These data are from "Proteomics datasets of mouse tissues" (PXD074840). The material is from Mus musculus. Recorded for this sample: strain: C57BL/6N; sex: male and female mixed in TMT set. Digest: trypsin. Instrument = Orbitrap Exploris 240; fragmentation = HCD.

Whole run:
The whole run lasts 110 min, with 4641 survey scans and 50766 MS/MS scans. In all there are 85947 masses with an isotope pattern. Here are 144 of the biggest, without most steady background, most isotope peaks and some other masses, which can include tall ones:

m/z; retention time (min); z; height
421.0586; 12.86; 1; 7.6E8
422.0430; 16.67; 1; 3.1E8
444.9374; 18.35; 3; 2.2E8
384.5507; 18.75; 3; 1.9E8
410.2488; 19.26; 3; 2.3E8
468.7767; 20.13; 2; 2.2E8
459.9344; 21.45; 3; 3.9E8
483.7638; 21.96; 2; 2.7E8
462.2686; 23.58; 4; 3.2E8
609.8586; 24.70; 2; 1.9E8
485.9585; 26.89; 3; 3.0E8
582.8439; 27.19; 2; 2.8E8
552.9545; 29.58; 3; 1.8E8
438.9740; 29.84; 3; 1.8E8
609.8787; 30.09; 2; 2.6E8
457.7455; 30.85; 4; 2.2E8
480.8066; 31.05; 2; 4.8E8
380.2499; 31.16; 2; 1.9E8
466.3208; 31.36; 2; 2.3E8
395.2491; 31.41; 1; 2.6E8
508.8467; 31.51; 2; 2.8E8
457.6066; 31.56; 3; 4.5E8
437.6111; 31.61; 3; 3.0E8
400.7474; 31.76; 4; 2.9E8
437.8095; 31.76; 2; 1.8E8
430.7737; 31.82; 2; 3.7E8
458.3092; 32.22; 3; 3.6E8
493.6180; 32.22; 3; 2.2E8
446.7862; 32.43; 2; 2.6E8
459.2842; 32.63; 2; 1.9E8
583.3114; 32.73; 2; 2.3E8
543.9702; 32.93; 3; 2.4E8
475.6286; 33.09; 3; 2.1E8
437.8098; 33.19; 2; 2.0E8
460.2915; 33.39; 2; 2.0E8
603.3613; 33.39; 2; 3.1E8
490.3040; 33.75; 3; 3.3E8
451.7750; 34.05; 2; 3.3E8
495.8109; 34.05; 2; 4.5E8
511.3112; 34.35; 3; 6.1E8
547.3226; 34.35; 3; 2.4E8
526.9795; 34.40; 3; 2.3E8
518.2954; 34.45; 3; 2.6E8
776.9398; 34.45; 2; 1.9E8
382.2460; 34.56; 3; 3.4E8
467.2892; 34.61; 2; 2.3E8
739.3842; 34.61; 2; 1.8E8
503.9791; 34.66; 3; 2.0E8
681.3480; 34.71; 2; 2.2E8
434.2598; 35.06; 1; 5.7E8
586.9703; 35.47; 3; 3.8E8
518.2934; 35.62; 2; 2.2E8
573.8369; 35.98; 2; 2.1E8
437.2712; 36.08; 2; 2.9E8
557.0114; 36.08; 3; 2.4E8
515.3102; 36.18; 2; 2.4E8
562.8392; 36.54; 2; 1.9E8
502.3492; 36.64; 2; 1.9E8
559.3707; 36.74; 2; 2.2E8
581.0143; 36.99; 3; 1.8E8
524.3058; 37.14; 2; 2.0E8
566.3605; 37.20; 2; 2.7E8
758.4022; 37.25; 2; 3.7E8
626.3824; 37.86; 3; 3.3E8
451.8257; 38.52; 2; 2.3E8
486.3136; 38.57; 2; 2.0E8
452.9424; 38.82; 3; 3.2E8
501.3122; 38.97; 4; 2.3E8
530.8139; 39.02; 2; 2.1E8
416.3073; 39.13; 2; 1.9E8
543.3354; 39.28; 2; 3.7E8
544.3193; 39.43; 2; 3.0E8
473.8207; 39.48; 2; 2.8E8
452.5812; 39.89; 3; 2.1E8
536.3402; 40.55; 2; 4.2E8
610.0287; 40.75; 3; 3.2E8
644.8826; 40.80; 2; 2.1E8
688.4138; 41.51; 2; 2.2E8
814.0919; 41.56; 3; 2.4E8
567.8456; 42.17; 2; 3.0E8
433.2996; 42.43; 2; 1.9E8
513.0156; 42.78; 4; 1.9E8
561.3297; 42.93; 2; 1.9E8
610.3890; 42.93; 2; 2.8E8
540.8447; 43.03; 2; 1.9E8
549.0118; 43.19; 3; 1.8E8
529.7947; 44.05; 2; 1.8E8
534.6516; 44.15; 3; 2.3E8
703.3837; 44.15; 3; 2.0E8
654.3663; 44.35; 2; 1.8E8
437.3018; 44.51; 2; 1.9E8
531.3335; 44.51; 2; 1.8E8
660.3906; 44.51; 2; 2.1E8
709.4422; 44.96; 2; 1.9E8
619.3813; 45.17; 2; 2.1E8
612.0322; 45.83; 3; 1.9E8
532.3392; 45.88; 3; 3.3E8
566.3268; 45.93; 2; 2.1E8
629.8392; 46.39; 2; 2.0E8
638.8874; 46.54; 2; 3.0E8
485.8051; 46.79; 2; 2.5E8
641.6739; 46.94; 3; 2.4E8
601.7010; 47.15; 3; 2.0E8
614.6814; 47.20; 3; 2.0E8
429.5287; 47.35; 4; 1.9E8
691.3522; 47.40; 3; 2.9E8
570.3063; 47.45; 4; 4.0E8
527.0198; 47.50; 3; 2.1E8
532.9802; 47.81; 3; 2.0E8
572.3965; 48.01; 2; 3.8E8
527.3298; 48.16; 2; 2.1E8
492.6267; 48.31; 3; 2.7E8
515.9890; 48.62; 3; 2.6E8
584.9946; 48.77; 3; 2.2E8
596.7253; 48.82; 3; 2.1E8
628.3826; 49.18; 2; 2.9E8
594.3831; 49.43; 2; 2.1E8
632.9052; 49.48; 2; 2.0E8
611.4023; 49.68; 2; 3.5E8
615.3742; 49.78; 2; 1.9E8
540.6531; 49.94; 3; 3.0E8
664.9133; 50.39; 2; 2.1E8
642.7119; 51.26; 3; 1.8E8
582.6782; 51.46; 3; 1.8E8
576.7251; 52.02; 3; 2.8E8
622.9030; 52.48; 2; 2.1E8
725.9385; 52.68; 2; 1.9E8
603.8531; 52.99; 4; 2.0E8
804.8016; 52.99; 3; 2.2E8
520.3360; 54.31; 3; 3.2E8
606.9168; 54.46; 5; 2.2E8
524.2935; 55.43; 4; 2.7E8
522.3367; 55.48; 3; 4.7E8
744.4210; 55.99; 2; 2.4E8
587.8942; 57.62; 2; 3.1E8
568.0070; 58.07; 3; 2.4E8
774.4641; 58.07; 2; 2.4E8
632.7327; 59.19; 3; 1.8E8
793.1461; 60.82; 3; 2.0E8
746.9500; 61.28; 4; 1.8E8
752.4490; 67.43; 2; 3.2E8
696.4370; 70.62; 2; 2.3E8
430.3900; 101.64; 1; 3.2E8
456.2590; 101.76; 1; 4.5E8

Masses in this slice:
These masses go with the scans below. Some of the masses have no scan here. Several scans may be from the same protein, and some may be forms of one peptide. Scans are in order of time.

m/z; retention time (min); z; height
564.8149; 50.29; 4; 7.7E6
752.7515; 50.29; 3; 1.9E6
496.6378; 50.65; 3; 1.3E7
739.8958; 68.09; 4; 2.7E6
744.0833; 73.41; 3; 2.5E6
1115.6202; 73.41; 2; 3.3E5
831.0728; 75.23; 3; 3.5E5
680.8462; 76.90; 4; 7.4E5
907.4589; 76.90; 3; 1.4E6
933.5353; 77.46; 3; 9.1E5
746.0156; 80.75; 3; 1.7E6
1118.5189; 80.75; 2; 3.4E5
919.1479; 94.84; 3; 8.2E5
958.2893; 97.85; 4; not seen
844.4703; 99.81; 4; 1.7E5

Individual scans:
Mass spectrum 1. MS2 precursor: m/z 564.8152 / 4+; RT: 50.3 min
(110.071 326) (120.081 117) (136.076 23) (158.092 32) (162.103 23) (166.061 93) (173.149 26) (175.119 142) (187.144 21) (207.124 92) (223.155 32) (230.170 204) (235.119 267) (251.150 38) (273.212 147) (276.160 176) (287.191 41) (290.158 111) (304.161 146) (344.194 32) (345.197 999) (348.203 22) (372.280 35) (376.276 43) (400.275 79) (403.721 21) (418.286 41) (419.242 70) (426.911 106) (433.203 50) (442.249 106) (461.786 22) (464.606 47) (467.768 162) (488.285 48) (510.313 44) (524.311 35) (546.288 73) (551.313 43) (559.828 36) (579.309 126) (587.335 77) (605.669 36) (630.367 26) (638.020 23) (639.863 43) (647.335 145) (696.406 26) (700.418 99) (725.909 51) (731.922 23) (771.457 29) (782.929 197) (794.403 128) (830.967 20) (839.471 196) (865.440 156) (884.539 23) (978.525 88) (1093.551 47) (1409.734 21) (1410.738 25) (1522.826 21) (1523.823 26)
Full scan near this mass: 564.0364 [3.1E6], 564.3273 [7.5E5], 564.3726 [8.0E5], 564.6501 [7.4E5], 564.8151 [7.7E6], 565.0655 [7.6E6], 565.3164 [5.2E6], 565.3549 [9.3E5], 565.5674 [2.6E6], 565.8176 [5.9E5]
Possible sequences:
  (+229.16)-DPHLNK(+229.16)DLAFTLEER (prob. 0.99)
Source protein: NADP-dependent malic enzyme (Me1, P06801)
Ions assigned: 175.12 y1 +R, 304.16 y2 +E, 433.20 y3 +E, 546.29 y4 +L, 647.34 y5 +T, 794.40 y6 +F, 865.44 y7 +A, 978.53 y8 +L, 1093.55 y9 +D, 725.91 y10²⁺ +K(+229.16), 782.93 y11²⁺ +N, 839.47 y12²⁺ +L, 605.67 y13³⁺ +H, 638.02 y14³⁺ +P, 345.20 b1 +(+229.16)-D, 442.25 b2 +P, 579.31 b3 +H, 290.16 b3²⁺, 403.72 b5²⁺ +LN, 639.86 b7²⁺ +K(+229.16)D, 426.91 b7³⁺, 696.41 b8²⁺ +L, 464.61 b8³⁺, 731.92 b9²⁺ +A, 488.29 b9³⁺, 158.09 y1-NH3, 551.31 a3, 207.12 internal-PH-CO, 223.16 internal-HL-CO, 235.12 internal-PH, 251.15 internal-HL, 348.20 internal-PHL, 587.34 internal-NK(+229.16)D, 700.42 internal-LNK(+229.16)D, 110.07 Imm-H, 120.08 Imm-F, 230.17 intact tag

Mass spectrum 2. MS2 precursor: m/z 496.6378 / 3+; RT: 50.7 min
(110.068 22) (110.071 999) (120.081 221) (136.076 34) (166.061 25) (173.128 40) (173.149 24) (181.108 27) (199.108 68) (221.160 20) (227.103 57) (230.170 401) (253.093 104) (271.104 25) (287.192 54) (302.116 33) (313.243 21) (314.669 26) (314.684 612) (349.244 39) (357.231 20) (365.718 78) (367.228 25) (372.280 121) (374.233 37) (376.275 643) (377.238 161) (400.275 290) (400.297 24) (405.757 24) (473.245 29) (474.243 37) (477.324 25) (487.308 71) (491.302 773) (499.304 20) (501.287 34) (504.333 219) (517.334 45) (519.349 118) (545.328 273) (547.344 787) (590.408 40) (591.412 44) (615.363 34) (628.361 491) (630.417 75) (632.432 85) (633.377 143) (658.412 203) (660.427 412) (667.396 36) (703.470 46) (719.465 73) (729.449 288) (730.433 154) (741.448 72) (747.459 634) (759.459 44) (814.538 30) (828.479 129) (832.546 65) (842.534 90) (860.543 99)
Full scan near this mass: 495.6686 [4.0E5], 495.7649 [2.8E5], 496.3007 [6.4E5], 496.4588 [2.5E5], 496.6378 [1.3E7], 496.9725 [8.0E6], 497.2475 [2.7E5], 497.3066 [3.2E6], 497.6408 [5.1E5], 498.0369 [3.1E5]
Possible sequences:
  (+229.16)-GLFISIHDK(+229.16) (prob. 0.99)
Source protein: NADP-dependent malic enzyme (Me1, P06801)
Ions assigned: 376.28 y1 +K(+229.16), 491.30 y2 +D, 628.36 y3 +H, 314.68 y3²⁺, 741.45 y4 +I, 828.48 y5 +S, 287.19 b1 +(+229.16)-G, 400.28 b2 +L, 547.34 b3 +F, 660.43 b4 +I, 747.46 b5 +S, 860.54 b6 +I, 499.30 b7²⁺ +H, 729.45 b5-H2O, 842.53 b6-H2O, 372.28 a2, 519.35 a3, 632.43 a4, 719.47 a5, 832.55 a6, 253.09 internal-HD, 110.07 Imm-H, 120.08 Imm-F, 230.17 intact tag
Probable second peptide in the scan: (+229.16)-FPALTPEQK(+229.16) (3+, m/z 496.97): 504.33 y2, 545.33 b3, 633.38 y3, 658.41 b4, 730.43 y4, 759.46 b5

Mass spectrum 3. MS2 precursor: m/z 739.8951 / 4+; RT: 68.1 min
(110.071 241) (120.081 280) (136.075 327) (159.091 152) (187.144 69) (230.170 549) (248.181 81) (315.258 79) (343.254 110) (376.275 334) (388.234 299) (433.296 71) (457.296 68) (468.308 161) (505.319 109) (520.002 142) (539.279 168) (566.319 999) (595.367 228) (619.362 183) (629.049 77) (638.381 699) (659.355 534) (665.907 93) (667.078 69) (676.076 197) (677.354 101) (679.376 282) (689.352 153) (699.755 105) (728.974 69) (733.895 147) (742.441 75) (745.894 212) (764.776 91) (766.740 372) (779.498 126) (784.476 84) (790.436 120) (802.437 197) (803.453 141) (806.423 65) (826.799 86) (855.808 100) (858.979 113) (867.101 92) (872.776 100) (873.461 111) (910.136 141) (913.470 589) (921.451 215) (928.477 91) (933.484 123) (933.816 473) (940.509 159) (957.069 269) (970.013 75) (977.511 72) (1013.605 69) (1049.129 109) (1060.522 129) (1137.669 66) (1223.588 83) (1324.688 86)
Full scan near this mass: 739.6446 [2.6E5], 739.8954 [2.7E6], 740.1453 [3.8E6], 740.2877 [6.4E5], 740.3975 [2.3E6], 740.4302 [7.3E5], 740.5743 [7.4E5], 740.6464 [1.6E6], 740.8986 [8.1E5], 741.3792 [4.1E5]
Possible sequences:
  (+229.16)-LNSDFDRYLLLMDLQDRNEK(+229.16) (prob. 0.99)
Source protein: NADP-dependent malic enzyme (Me1, P06801)
Ions assigned: 376.28 y1 +K(+229.16), 505.32 y2 +E, 619.36 y3 +N, 388.23 y4²⁺ +R, 566.32 y7²⁺ +LQD, 689.35 y9²⁺ +MD, 745.89 y10²⁺ +L, 802.44 y11²⁺ +L, 858.98 y12²⁺ +L, 940.51 y13²⁺ +Y, 679.38 y14³⁺ +R, 766.74 y16³⁺ +FD, 343.25 b1 +(+229.16)-L, 457.30 b2 +N, 659.36 b4 +SD, 806.42 b5 +F, 921.45 b6 +D, 539.28 b7²⁺ +R, 677.35 b9²⁺ +YL, 733.90 b10²⁺ +L, 790.44 b11²⁺ +L, 913.47 b13²⁺ +MD, 970.01 b14²⁺ +L, 873.46 y5-NH3, 1060.52 b7-NH3, 1223.59 b8-NH3, 315.26 a1, 120.08 Imm-F, 136.08 Imm-Y, 230.17 intact tag

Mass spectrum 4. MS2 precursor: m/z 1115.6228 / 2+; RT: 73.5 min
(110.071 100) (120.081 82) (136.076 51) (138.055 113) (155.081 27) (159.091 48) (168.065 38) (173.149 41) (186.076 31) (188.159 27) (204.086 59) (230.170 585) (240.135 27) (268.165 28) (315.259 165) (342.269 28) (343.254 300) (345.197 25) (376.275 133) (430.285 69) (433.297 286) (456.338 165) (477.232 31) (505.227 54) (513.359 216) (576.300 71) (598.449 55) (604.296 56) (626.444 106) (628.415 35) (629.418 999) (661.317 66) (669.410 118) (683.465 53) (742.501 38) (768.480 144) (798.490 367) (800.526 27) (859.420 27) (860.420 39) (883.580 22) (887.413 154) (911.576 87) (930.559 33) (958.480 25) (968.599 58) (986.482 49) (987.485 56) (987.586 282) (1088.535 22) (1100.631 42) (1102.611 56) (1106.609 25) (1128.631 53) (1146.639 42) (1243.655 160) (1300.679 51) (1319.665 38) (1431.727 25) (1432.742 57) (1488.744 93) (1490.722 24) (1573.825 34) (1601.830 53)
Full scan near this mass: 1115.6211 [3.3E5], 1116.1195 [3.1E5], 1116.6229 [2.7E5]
Possible sequences:
  (+229.16)-ILGLGDLGC(+57.02)N(+0.98)GMGIPVGK(+229.16) (prob. 0.99)
Source protein: NADP-dependent malic enzyme (Me1, P06801)
Ions assigned: 376.28 y1 +K(+229.16), 433.30 y2 +G, 629.42 y4 +PV, 742.50 y5 +I, 930.56 y7 +MG, 987.59 y8 +G, 1102.61 y9 +N(+0.98), 1319.67 y11 +GC(+57.02), 1432.74 y12 +L, 343.25 b1 +(+229.16)-I, 456.34 b2 +L, 513.36 b3 +G, 626.44 b4 +L, 683.47 b5 +G, 798.49 b6 +D, 911.58 b7 +L, 968.60 b8 +G, 1128.63 b9 +C(+57.02), 1243.66 b10 +N(+0.98), 1300.68 b11 +G, 1431.73 b12 +M, 1488.74 b13 +G, 1601.83 b14 +I, 315.26 a1, 598.45 a4, 883.58 a7, 1100.63 a9, 1573.83 a14, 1106.61 prec-H2O²⁺, 268.17 internal-GIP, 230.17 intact tag

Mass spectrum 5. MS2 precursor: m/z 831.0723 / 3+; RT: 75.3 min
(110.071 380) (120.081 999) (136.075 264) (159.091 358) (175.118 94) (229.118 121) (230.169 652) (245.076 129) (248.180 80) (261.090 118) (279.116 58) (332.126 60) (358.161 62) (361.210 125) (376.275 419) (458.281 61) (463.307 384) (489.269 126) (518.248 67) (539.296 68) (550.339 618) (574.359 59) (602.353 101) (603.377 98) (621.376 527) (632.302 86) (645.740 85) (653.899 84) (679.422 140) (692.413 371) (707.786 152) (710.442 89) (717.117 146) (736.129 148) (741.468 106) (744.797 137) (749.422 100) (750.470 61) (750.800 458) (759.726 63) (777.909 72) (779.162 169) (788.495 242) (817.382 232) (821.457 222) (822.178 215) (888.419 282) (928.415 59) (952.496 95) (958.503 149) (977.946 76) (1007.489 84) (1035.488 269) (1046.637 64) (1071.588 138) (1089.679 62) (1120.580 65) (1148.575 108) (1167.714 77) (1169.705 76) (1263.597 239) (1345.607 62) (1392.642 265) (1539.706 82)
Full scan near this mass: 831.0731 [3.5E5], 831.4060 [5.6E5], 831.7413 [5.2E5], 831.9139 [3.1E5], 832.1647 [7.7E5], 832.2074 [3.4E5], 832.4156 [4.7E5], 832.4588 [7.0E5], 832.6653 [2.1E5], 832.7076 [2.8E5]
Possible sequences:
  VRGPEYDAFLDEFMEAASSK(+229.16) (prob. 0.99)
Source protein: NADP-dependent malic enzyme (Me1, P06801)
Ions assigned: 376.28 y1 +K(+229.16), 463.31 y2 +S, 550.34 y3 +S, 621.38 y4 +A, 692.41 y5 +A, 821.46 y6 +E, 952.50 y7 +M, 539.30 b5, 817.38 b7 +YD, 888.42 b8 +A, 1035.49 b9 +F, 518.25 b9²⁺, 1148.58 b10 +L, 1263.60 b11 +D, 632.30 b11²⁺, 1392.64 b12 +E, 1539.71 b13 +F, 120.08 b2-NH3²⁺, 1007.49 a9, 1120.58 a10, 229.12 internal-LD, 245.08 internal-DE, 261.09 internal-ME, 279.12 internal-FM, 332.13 internal-MEA, 358.16 internal-LDE, 136.08 Imm-Y, 230.17 intact tag

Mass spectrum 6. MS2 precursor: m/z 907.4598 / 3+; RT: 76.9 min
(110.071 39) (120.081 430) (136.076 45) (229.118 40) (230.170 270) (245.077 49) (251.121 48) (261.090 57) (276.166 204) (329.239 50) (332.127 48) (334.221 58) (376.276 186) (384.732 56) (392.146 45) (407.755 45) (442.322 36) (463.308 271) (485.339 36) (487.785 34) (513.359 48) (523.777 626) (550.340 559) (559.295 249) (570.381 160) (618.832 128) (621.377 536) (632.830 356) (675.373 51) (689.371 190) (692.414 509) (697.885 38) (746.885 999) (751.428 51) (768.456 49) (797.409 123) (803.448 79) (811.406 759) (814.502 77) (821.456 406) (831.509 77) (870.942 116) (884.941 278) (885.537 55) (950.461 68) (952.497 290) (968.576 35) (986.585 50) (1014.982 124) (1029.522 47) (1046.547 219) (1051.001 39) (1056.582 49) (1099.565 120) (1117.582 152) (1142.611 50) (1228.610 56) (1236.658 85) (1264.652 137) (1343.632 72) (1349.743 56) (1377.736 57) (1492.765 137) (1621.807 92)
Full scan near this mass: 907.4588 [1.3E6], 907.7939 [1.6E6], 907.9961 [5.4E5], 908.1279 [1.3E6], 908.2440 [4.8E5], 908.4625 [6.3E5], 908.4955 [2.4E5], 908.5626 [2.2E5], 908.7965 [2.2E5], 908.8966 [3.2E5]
Relative to scan 5, the neutral mass is about 229.16 Da heavier. Shared peaks include that scan's y1, y2, y3, y4, y5, y6 and y7. Moved by the same mass, divided by the ion's charge: that scan's b5 to 768.46, b7 to 1046.55, b8 to 1117.58, b9 to 1264.65, b9²⁺ to 632.83.
Possible sequences:
  (+229.16)-VRGPEYDAFLDEFMEAASSK(+229.16) (prob. 0.99)
Source protein: NADP-dependent malic enzyme (Me1, P06801)
Ions assigned: 376.28 y1 +K(+229.16), 463.31 y2 +S, 550.34 y3 +S, 621.38 y4 +A, 692.41 y5 +A, 821.46 y6 +E, 952.50 y7 +M, 1099.57 y8 +F, 1228.61 y9 +E, 1343.63 y10 +D, 329.24 b1 +(+229.16)-V, 485.34 b2 +R, 768.46 b5 +GPE, 384.73 b5²⁺, 1046.55 b7 +YD, 523.78 b7²⁺, 1117.58 b8 +A, 559.30 b8²⁺, 1264.65 b9 +F, 632.83 b9²⁺, 1377.74 b10 +L, 689.37 b10²⁺, 1492.77 b11 +D, 746.89 b11²⁺, 1621.81 b12 +E, 811.41 b12²⁺, 884.94 b13²⁺ +F, 950.46 b14²⁺ +M, 1014.98 b15²⁺ +E, 803.45 y6-H2O, 751.43 b5-NH3, 1029.52 b7-NH3, 1236.66 a9, 1349.74 a10, 229.12 internal-LD, 245.08 internal-DE, 261.09 internal-ME, 332.13 internal-MEA, 392.15 internal-DEF, 120.08 Imm-F, 136.08 Imm-Y, 230.17 intact tag
Probable second peptide in the scan: (+229.16)-VLAGPFATMNLGDLGAEVIK(+229.16)VERPGAGDDTR (4+, m/z 907.74): 276.17 y2, 442.32 b2, 513.36 b3, 570.38 b4, 814.50 b6, 885.54 b7, 986.59 b8

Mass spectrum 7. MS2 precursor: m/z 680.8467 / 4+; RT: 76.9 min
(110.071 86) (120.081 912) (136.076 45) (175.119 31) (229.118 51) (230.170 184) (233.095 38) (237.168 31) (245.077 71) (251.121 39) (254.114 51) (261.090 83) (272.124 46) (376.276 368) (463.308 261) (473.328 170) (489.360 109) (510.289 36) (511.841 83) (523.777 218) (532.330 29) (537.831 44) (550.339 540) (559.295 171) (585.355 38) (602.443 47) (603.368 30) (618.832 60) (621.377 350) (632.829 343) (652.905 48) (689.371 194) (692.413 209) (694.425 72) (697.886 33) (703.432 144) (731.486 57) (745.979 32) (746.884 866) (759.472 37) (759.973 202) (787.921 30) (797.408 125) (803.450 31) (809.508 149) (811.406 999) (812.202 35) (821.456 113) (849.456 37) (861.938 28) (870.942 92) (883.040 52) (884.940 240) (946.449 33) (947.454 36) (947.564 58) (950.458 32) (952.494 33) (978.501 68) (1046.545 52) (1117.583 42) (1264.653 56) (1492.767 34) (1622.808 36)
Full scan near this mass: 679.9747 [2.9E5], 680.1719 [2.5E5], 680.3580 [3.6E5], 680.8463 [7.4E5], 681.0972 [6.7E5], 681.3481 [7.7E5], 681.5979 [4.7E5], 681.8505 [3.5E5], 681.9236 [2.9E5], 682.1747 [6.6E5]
Same neutral mass as scan 6, in a different charge state and at about the same time. Shared peaks include scan 6's b14²⁺, y1, y2, y3, y4, y5, y6 and y7.
Possible sequences:
  (+229.16)-VRGPEYDAFLDEFMEAASSK(+229.16) (prob. 0.99)
Source protein: NADP-dependent malic enzyme (Me1, P06801)
Ions assigned: 376.28 y1 +K(+229.16), 463.31 y2 +S, 550.34 y3 +S, 621.38 y4 +A, 692.41 y5 +A, 821.46 y6 +E, 952.49 y7 +M, 1046.55 b7, 523.78 b7²⁺, 1117.58 b8 +A, 559.30 b8²⁺, 1264.65 b9 +F, 632.83 b9²⁺, 689.37 b10²⁺ +L, 1492.77 b11 +D, 746.88 b11²⁺, 811.41 b12²⁺ +E, 884.94 b13²⁺ +F, 950.46 b14²⁺ +M, 532.33 y3-H2O, 603.37 y4-H2O, 803.45 y6-H2O, 229.12 internal-LD, 233.10 internal-ME-CO, 245.08 internal-DE, 254.11 internal-EAA-H2O, 261.09 internal-ME, 272.12 internal-EAA, 120.08 Imm-F, 136.08 Imm-Y, 230.17 intact tag

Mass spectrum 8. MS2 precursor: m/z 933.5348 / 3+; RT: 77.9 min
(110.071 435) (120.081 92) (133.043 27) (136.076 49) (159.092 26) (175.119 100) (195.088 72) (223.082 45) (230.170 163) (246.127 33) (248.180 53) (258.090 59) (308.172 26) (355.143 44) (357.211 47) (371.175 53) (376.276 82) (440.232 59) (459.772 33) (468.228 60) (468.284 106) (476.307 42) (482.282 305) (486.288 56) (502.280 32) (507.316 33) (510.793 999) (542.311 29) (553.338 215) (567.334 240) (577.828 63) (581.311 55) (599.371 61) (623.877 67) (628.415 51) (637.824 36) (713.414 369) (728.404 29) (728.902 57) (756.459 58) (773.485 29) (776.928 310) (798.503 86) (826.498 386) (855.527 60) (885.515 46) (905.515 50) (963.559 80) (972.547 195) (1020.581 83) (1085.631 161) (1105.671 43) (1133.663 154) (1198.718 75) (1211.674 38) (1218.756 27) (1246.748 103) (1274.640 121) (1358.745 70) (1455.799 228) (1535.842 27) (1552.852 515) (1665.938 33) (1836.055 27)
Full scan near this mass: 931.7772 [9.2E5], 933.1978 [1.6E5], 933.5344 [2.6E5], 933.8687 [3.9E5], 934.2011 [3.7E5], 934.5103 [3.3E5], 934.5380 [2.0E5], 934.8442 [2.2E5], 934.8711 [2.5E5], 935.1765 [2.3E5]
Possible sequences:
  (+229.16)-QQLNIHGLLPPC(+57.02)IISQELQVLR (prob. 0.99)
Source protein: NADP-dependent malic enzyme (Me1, P06801)
Ions assigned: 175.12 y1 +R, 628.42 y5, 885.52 y7 +QE, 972.55 y8 +S, 1085.63 y9 +I, 1198.72 y10 +I, 1358.75 y11 +C(+57.02), 1455.80 y12 +P, 728.40 y12²⁺, 1552.85 y13 +P, 776.93 y13²⁺, 1665.94 y14 +L, 1836.06 y16 +GL, 486.29 b2 +(+229.16)-QQ, 599.37 b3 +L, 713.41 b4 +N, 826.50 b5 +I, 963.56 b6 +H, 482.28 b6²⁺, 1020.58 b7 +G, 510.79 b7²⁺, 1133.66 b8 +L, 567.33 b8²⁺, 1246.75 b9 +L, 623.88 b9²⁺, 502.28 b7-NH3²⁺, 905.52 b14-NH3²⁺, 798.50 a5, 1105.67 a8, 1218.76 a9, 195.09 internal-HG, 258.09 internal-PC(+57.02), 308.17 internal-IHG, 355.14 internal-PPC(+57.02), 371.18 internal-PC(+57.02)I, 468.23 internal-LPPC(+57.02), 581.31 internal-PPC(+57.02)II, 110.07 Imm-H, 133.04 Imm-C(cam), 230.17 intact tag

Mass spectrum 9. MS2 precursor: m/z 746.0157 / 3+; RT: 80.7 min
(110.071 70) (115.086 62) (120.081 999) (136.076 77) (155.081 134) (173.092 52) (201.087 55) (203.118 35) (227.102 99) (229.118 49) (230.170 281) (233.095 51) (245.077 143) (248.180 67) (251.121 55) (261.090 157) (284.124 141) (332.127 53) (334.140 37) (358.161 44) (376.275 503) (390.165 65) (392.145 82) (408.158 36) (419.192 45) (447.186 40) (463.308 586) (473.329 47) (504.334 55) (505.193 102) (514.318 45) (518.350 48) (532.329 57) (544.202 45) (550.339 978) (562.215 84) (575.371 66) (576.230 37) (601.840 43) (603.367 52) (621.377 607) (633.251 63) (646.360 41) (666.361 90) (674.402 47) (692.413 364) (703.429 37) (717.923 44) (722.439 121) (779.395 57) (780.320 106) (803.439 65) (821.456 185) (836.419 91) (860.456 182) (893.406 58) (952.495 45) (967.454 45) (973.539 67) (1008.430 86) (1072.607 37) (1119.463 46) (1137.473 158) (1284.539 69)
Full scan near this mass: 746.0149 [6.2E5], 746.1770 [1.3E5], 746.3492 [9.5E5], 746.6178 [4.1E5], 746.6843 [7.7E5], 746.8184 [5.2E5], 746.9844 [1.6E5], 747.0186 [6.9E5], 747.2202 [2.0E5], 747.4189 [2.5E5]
Compared with scan 5, the neutral mass is about 255.17 Da lighter. The peaks in common include scan 5's y1, y2, y3, y4, y5, y6 and y7. Moved by the same mass: scan 5's b5 to 284.12 (b3 here), b7 to 562.22 (b5 here), b8 to 633.25 (b6 here), b9 to 780.32 (b7 here), b10 to 893.41 (b8 here).
Possible sequences:
  GPEYDAFLDEFMEAASSK(+229.16) (prob. 0.99)
Source protein: NADP-dependent malic enzyme (Me1, P06801)
Ions assigned: 376.28 y1 +K(+229.16), 463.31 y2 +S, 550.34 y3 +S, 621.38 y4 +A, 692.41 y5 +A, 821.46 y6 +E, 952.50 y7 +M, 155.08 b2 +GP, 284.12 b3 +E, 447.19 b4 +Y, 562.22 b5 +D, 633.25 b6 +A, 780.32 b7 +F, 893.41 b8 +L, 1008.43 b9 +D, 1137.47 b10 +E, 1284.54 b11 +F, 532.33 y3-H2O, 603.37 y4-H2O, 674.40 y5-H2O, 803.44 y6-H2O, 544.20 b5-H2O, 1119.46 b10-H2O, 419.19 a4, 173.09 internal-EA-CO, 201.09 internal-EA, 227.10 internal-PE, 229.12 internal-LD, 233.10 internal-ME-CO, 245.08 internal-DE, 261.09 internal-ME, 332.13 internal-MEA, 334.14 internal-DAF, 358.16 internal-LDE, 390.17 internal-PEY, 392.15 internal-DEF, 408.16 internal-EFM, 505.19 internal-PEYD, 576.23 internal-PEYDA, 120.08 Imm-F, 136.08 Imm-Y, 230.17 intact tag

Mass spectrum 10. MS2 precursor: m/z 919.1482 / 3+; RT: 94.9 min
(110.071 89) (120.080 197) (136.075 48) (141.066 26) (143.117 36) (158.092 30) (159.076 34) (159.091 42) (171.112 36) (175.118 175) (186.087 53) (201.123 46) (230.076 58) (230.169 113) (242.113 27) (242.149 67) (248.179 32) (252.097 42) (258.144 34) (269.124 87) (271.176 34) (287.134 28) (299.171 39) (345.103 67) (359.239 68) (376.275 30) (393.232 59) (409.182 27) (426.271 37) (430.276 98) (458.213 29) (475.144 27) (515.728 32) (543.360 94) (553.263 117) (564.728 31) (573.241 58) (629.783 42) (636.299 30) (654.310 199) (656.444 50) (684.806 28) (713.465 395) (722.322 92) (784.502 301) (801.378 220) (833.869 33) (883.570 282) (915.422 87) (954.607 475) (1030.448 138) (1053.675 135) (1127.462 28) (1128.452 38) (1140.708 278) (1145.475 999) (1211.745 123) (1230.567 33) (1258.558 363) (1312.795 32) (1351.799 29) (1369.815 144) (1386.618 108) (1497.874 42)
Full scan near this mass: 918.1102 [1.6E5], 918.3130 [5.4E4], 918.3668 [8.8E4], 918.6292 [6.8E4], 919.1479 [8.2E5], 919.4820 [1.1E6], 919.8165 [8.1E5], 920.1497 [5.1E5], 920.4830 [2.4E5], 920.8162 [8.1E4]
Possible sequences:
  (+229.16)-YC(+57.02)TFNDDIQGTASVAVAGLLAALR (prob. 0.99)
Source protein: NADP-dependent malic enzyme (Me1, P06801)
Ions assigned: 175.12 y1 +R, 359.24 y3 +AL, 430.28 y4 +A, 543.36 y5 +L, 656.44 y6 +L, 713.47 y7 +G, 784.50 y8 +A, 883.57 y9 +V, 954.61 y10 +A, 1053.68 y11 +V, 1140.71 y12 +S, 1211.75 y13 +A, 1312.80 y14 +T, 1369.82 y15 +G, 1497.87 y16 +Q, 393.23 b1 +(+229.16)-Y, 553.26 b2 +C(+57.02), 654.31 b3 +T, 801.38 b4 +F, 915.42 b5 +N, 1030.45 b6 +D, 1145.48 b7 +D, 1258.56 b8 +I, 1386.62 b9 +Q, 158.09 y1-NH3, 271.18 y2-NH3, 1351.80 y15-H2O, 636.30 b3-H2O, 1127.46 b7-H2O, 1128.45 b7-NH3, 1230.57 a8, 141.07 internal-GT-H2O, 143.12 internal-VA-CO, 159.08 internal-GT, 171.11 internal-VA, 186.09 internal-QG, 230.08 internal-ND, 242.15 internal-IQ, 258.14 internal-ASV, 269.12 internal-QGT-H2O, 287.13 internal-QGT, 299.17 internal-IQG, 345.10 internal-NDD, 120.08 Imm-F, 136.08 Imm-Y, 230.17 intact tag

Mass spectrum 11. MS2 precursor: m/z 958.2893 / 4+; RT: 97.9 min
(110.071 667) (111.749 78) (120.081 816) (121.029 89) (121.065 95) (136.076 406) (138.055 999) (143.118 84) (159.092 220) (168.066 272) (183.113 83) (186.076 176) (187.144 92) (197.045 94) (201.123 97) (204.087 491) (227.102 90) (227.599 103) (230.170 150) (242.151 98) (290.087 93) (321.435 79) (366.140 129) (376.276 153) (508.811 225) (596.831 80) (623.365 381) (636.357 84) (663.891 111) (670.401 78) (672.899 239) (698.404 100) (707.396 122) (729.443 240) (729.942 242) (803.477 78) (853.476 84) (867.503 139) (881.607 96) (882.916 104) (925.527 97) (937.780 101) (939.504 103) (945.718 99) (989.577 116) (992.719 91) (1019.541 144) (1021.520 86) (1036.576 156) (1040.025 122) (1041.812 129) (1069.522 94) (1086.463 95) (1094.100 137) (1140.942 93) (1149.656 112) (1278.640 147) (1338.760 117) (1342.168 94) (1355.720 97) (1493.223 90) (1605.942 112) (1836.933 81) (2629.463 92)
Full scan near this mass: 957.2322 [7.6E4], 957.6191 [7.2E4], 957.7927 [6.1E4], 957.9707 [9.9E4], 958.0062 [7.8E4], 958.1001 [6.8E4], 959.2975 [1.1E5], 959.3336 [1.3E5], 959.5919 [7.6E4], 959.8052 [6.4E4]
Possible sequences:
  (+229.16)-NK(+229.16)LSDQTVLFQGAGEAALGIAHLVVMAMEK(+229.16) at M+1 (prob. 0.90)
Source protein: NADP-dependent malic enzyme (Me1, P06801)
Ions assigned: 376.28 y1 +K(+229.16), 636.36 y3 +ME, 707.40 y4 +A, 1036.58 y7 +VVM, 1149.66 y8 +L, 508.81 b5²⁺, 623.37 b7²⁺ +QT, 672.90 b8²⁺ +V, 729.44 b9²⁺ +L, 1019.54 y7-NH3, 663.89 b8-H2O²⁺, 242.15 internal-ALG, 110.07 Imm-H, 120.08 Imm-F, 230.17 intact tag, 729.94 b9²⁺ isotope

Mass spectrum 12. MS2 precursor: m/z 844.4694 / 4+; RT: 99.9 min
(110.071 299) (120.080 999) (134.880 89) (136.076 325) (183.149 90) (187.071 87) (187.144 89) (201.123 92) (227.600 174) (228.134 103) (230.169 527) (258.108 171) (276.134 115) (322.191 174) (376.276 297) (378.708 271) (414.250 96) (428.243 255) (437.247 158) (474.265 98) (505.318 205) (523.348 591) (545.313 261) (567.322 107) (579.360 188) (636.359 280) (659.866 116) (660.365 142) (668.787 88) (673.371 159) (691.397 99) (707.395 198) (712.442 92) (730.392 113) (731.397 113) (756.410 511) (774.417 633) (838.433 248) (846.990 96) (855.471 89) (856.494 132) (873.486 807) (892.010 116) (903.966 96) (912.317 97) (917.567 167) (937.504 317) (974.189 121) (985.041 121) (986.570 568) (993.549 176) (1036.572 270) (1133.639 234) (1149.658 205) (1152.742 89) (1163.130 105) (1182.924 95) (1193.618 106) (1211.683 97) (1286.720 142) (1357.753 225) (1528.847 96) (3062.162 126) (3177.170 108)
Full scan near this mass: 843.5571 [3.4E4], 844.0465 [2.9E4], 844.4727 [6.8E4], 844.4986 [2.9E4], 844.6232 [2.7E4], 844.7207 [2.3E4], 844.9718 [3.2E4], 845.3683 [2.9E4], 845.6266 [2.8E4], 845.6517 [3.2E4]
Possible sequences:
  (+229.16)-LSDQTVLFQGAGEAALGIAH(+15.99)LVVMAMEK(+229.16) at M+1 (prob. 0.90)
Source protein: NADP-dependent malic enzyme (Me1, P06801)
Ions assigned: 376.28 y1 +K(+229.16), 505.32 y2 +E, 636.36 y3 +M, 707.40 y4 +A, 838.43 y5 +M, 937.50 y6 +V, 1036.57 y7 +V, 1149.66 y8 +L, 545.31 b3 +(+229.16)-LSD, 673.37 b4 +Q, 774.42 b5 +T, 873.49 b6 +V, 986.57 b7 +L, 1133.64 b8 +F, 756.41 b5-H2O, 855.47 b6-H2O, 187.07 internal-GE, 201.12 internal-TV, 258.11 internal-AGE, 276.13 internal-FQ, 437.25 internal-AH(+15.99)LV, 110.07 Imm-H, 120.08 Imm-F, 230.17 intact tag

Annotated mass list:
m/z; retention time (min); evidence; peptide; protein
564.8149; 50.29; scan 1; (+229.16)-DPHLNK(+229.16)DLAFTLEER; Me1
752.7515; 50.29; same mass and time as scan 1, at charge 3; (+229.16)-DPHLNK(+229.16)DLAFTLEER; Me1
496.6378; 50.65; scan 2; (+229.16)-GLFISIHDK(+229.16); Me1
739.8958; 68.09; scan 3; (+229.16)-LNSDFDRYLLLMDLQDRNEK(+229.16); Me1
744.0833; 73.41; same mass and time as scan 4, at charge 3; (+229.16)-ILGLGDLGC(+57.02)N(+0.98)GMGIPVGK(+229.16); Me1
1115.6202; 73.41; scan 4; (+229.16)-ILGLGDLGC(+57.02)N(+0.98)GMGIPVGK(+229.16); Me1
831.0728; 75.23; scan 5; VRGPEYDAFLDEFMEAASSK(+229.16); Me1
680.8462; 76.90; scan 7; (+229.16)-VRGPEYDAFLDEFMEAASSK(+229.16); Me1
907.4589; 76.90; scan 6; (+229.16)-VRGPEYDAFLDEFMEAASSK(+229.16); Me1
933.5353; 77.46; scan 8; (+229.16)-QQLNIHGLLPPC(+57.02)IISQELQVLR; Me1
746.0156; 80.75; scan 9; GPEYDAFLDEFMEAASSK(+229.16); Me1
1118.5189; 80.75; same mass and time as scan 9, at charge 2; GPEYDAFLDEFMEAASSK(+229.16); Me1
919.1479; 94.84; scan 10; (+229.16)-YC(+57.02)TFNDDIQGTASVAVAGLLAALR; Me1
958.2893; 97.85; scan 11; (+229.16)-NK(+229.16)LSDQTVLFQGAGEAALGIAHLVVMAMEK(+229.16) at M+1; Me1
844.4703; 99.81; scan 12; (+229.16)-LSDQTVLFQGAGEAALGIAH(+15.99)LVVMAMEK(+229.16) at M+1; Me1

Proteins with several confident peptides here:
- Scans 1, 2, 3, 4, 5, 6, 7, 8, 9, 10, 11 and 12: 10 peptides of NADP-dependent malic enzyme (Me1, P06801). These scans cover residues 21-57, 65-84, 122-130, 156-173, 216-235, 263-286 and 290-319 of its 572 residues.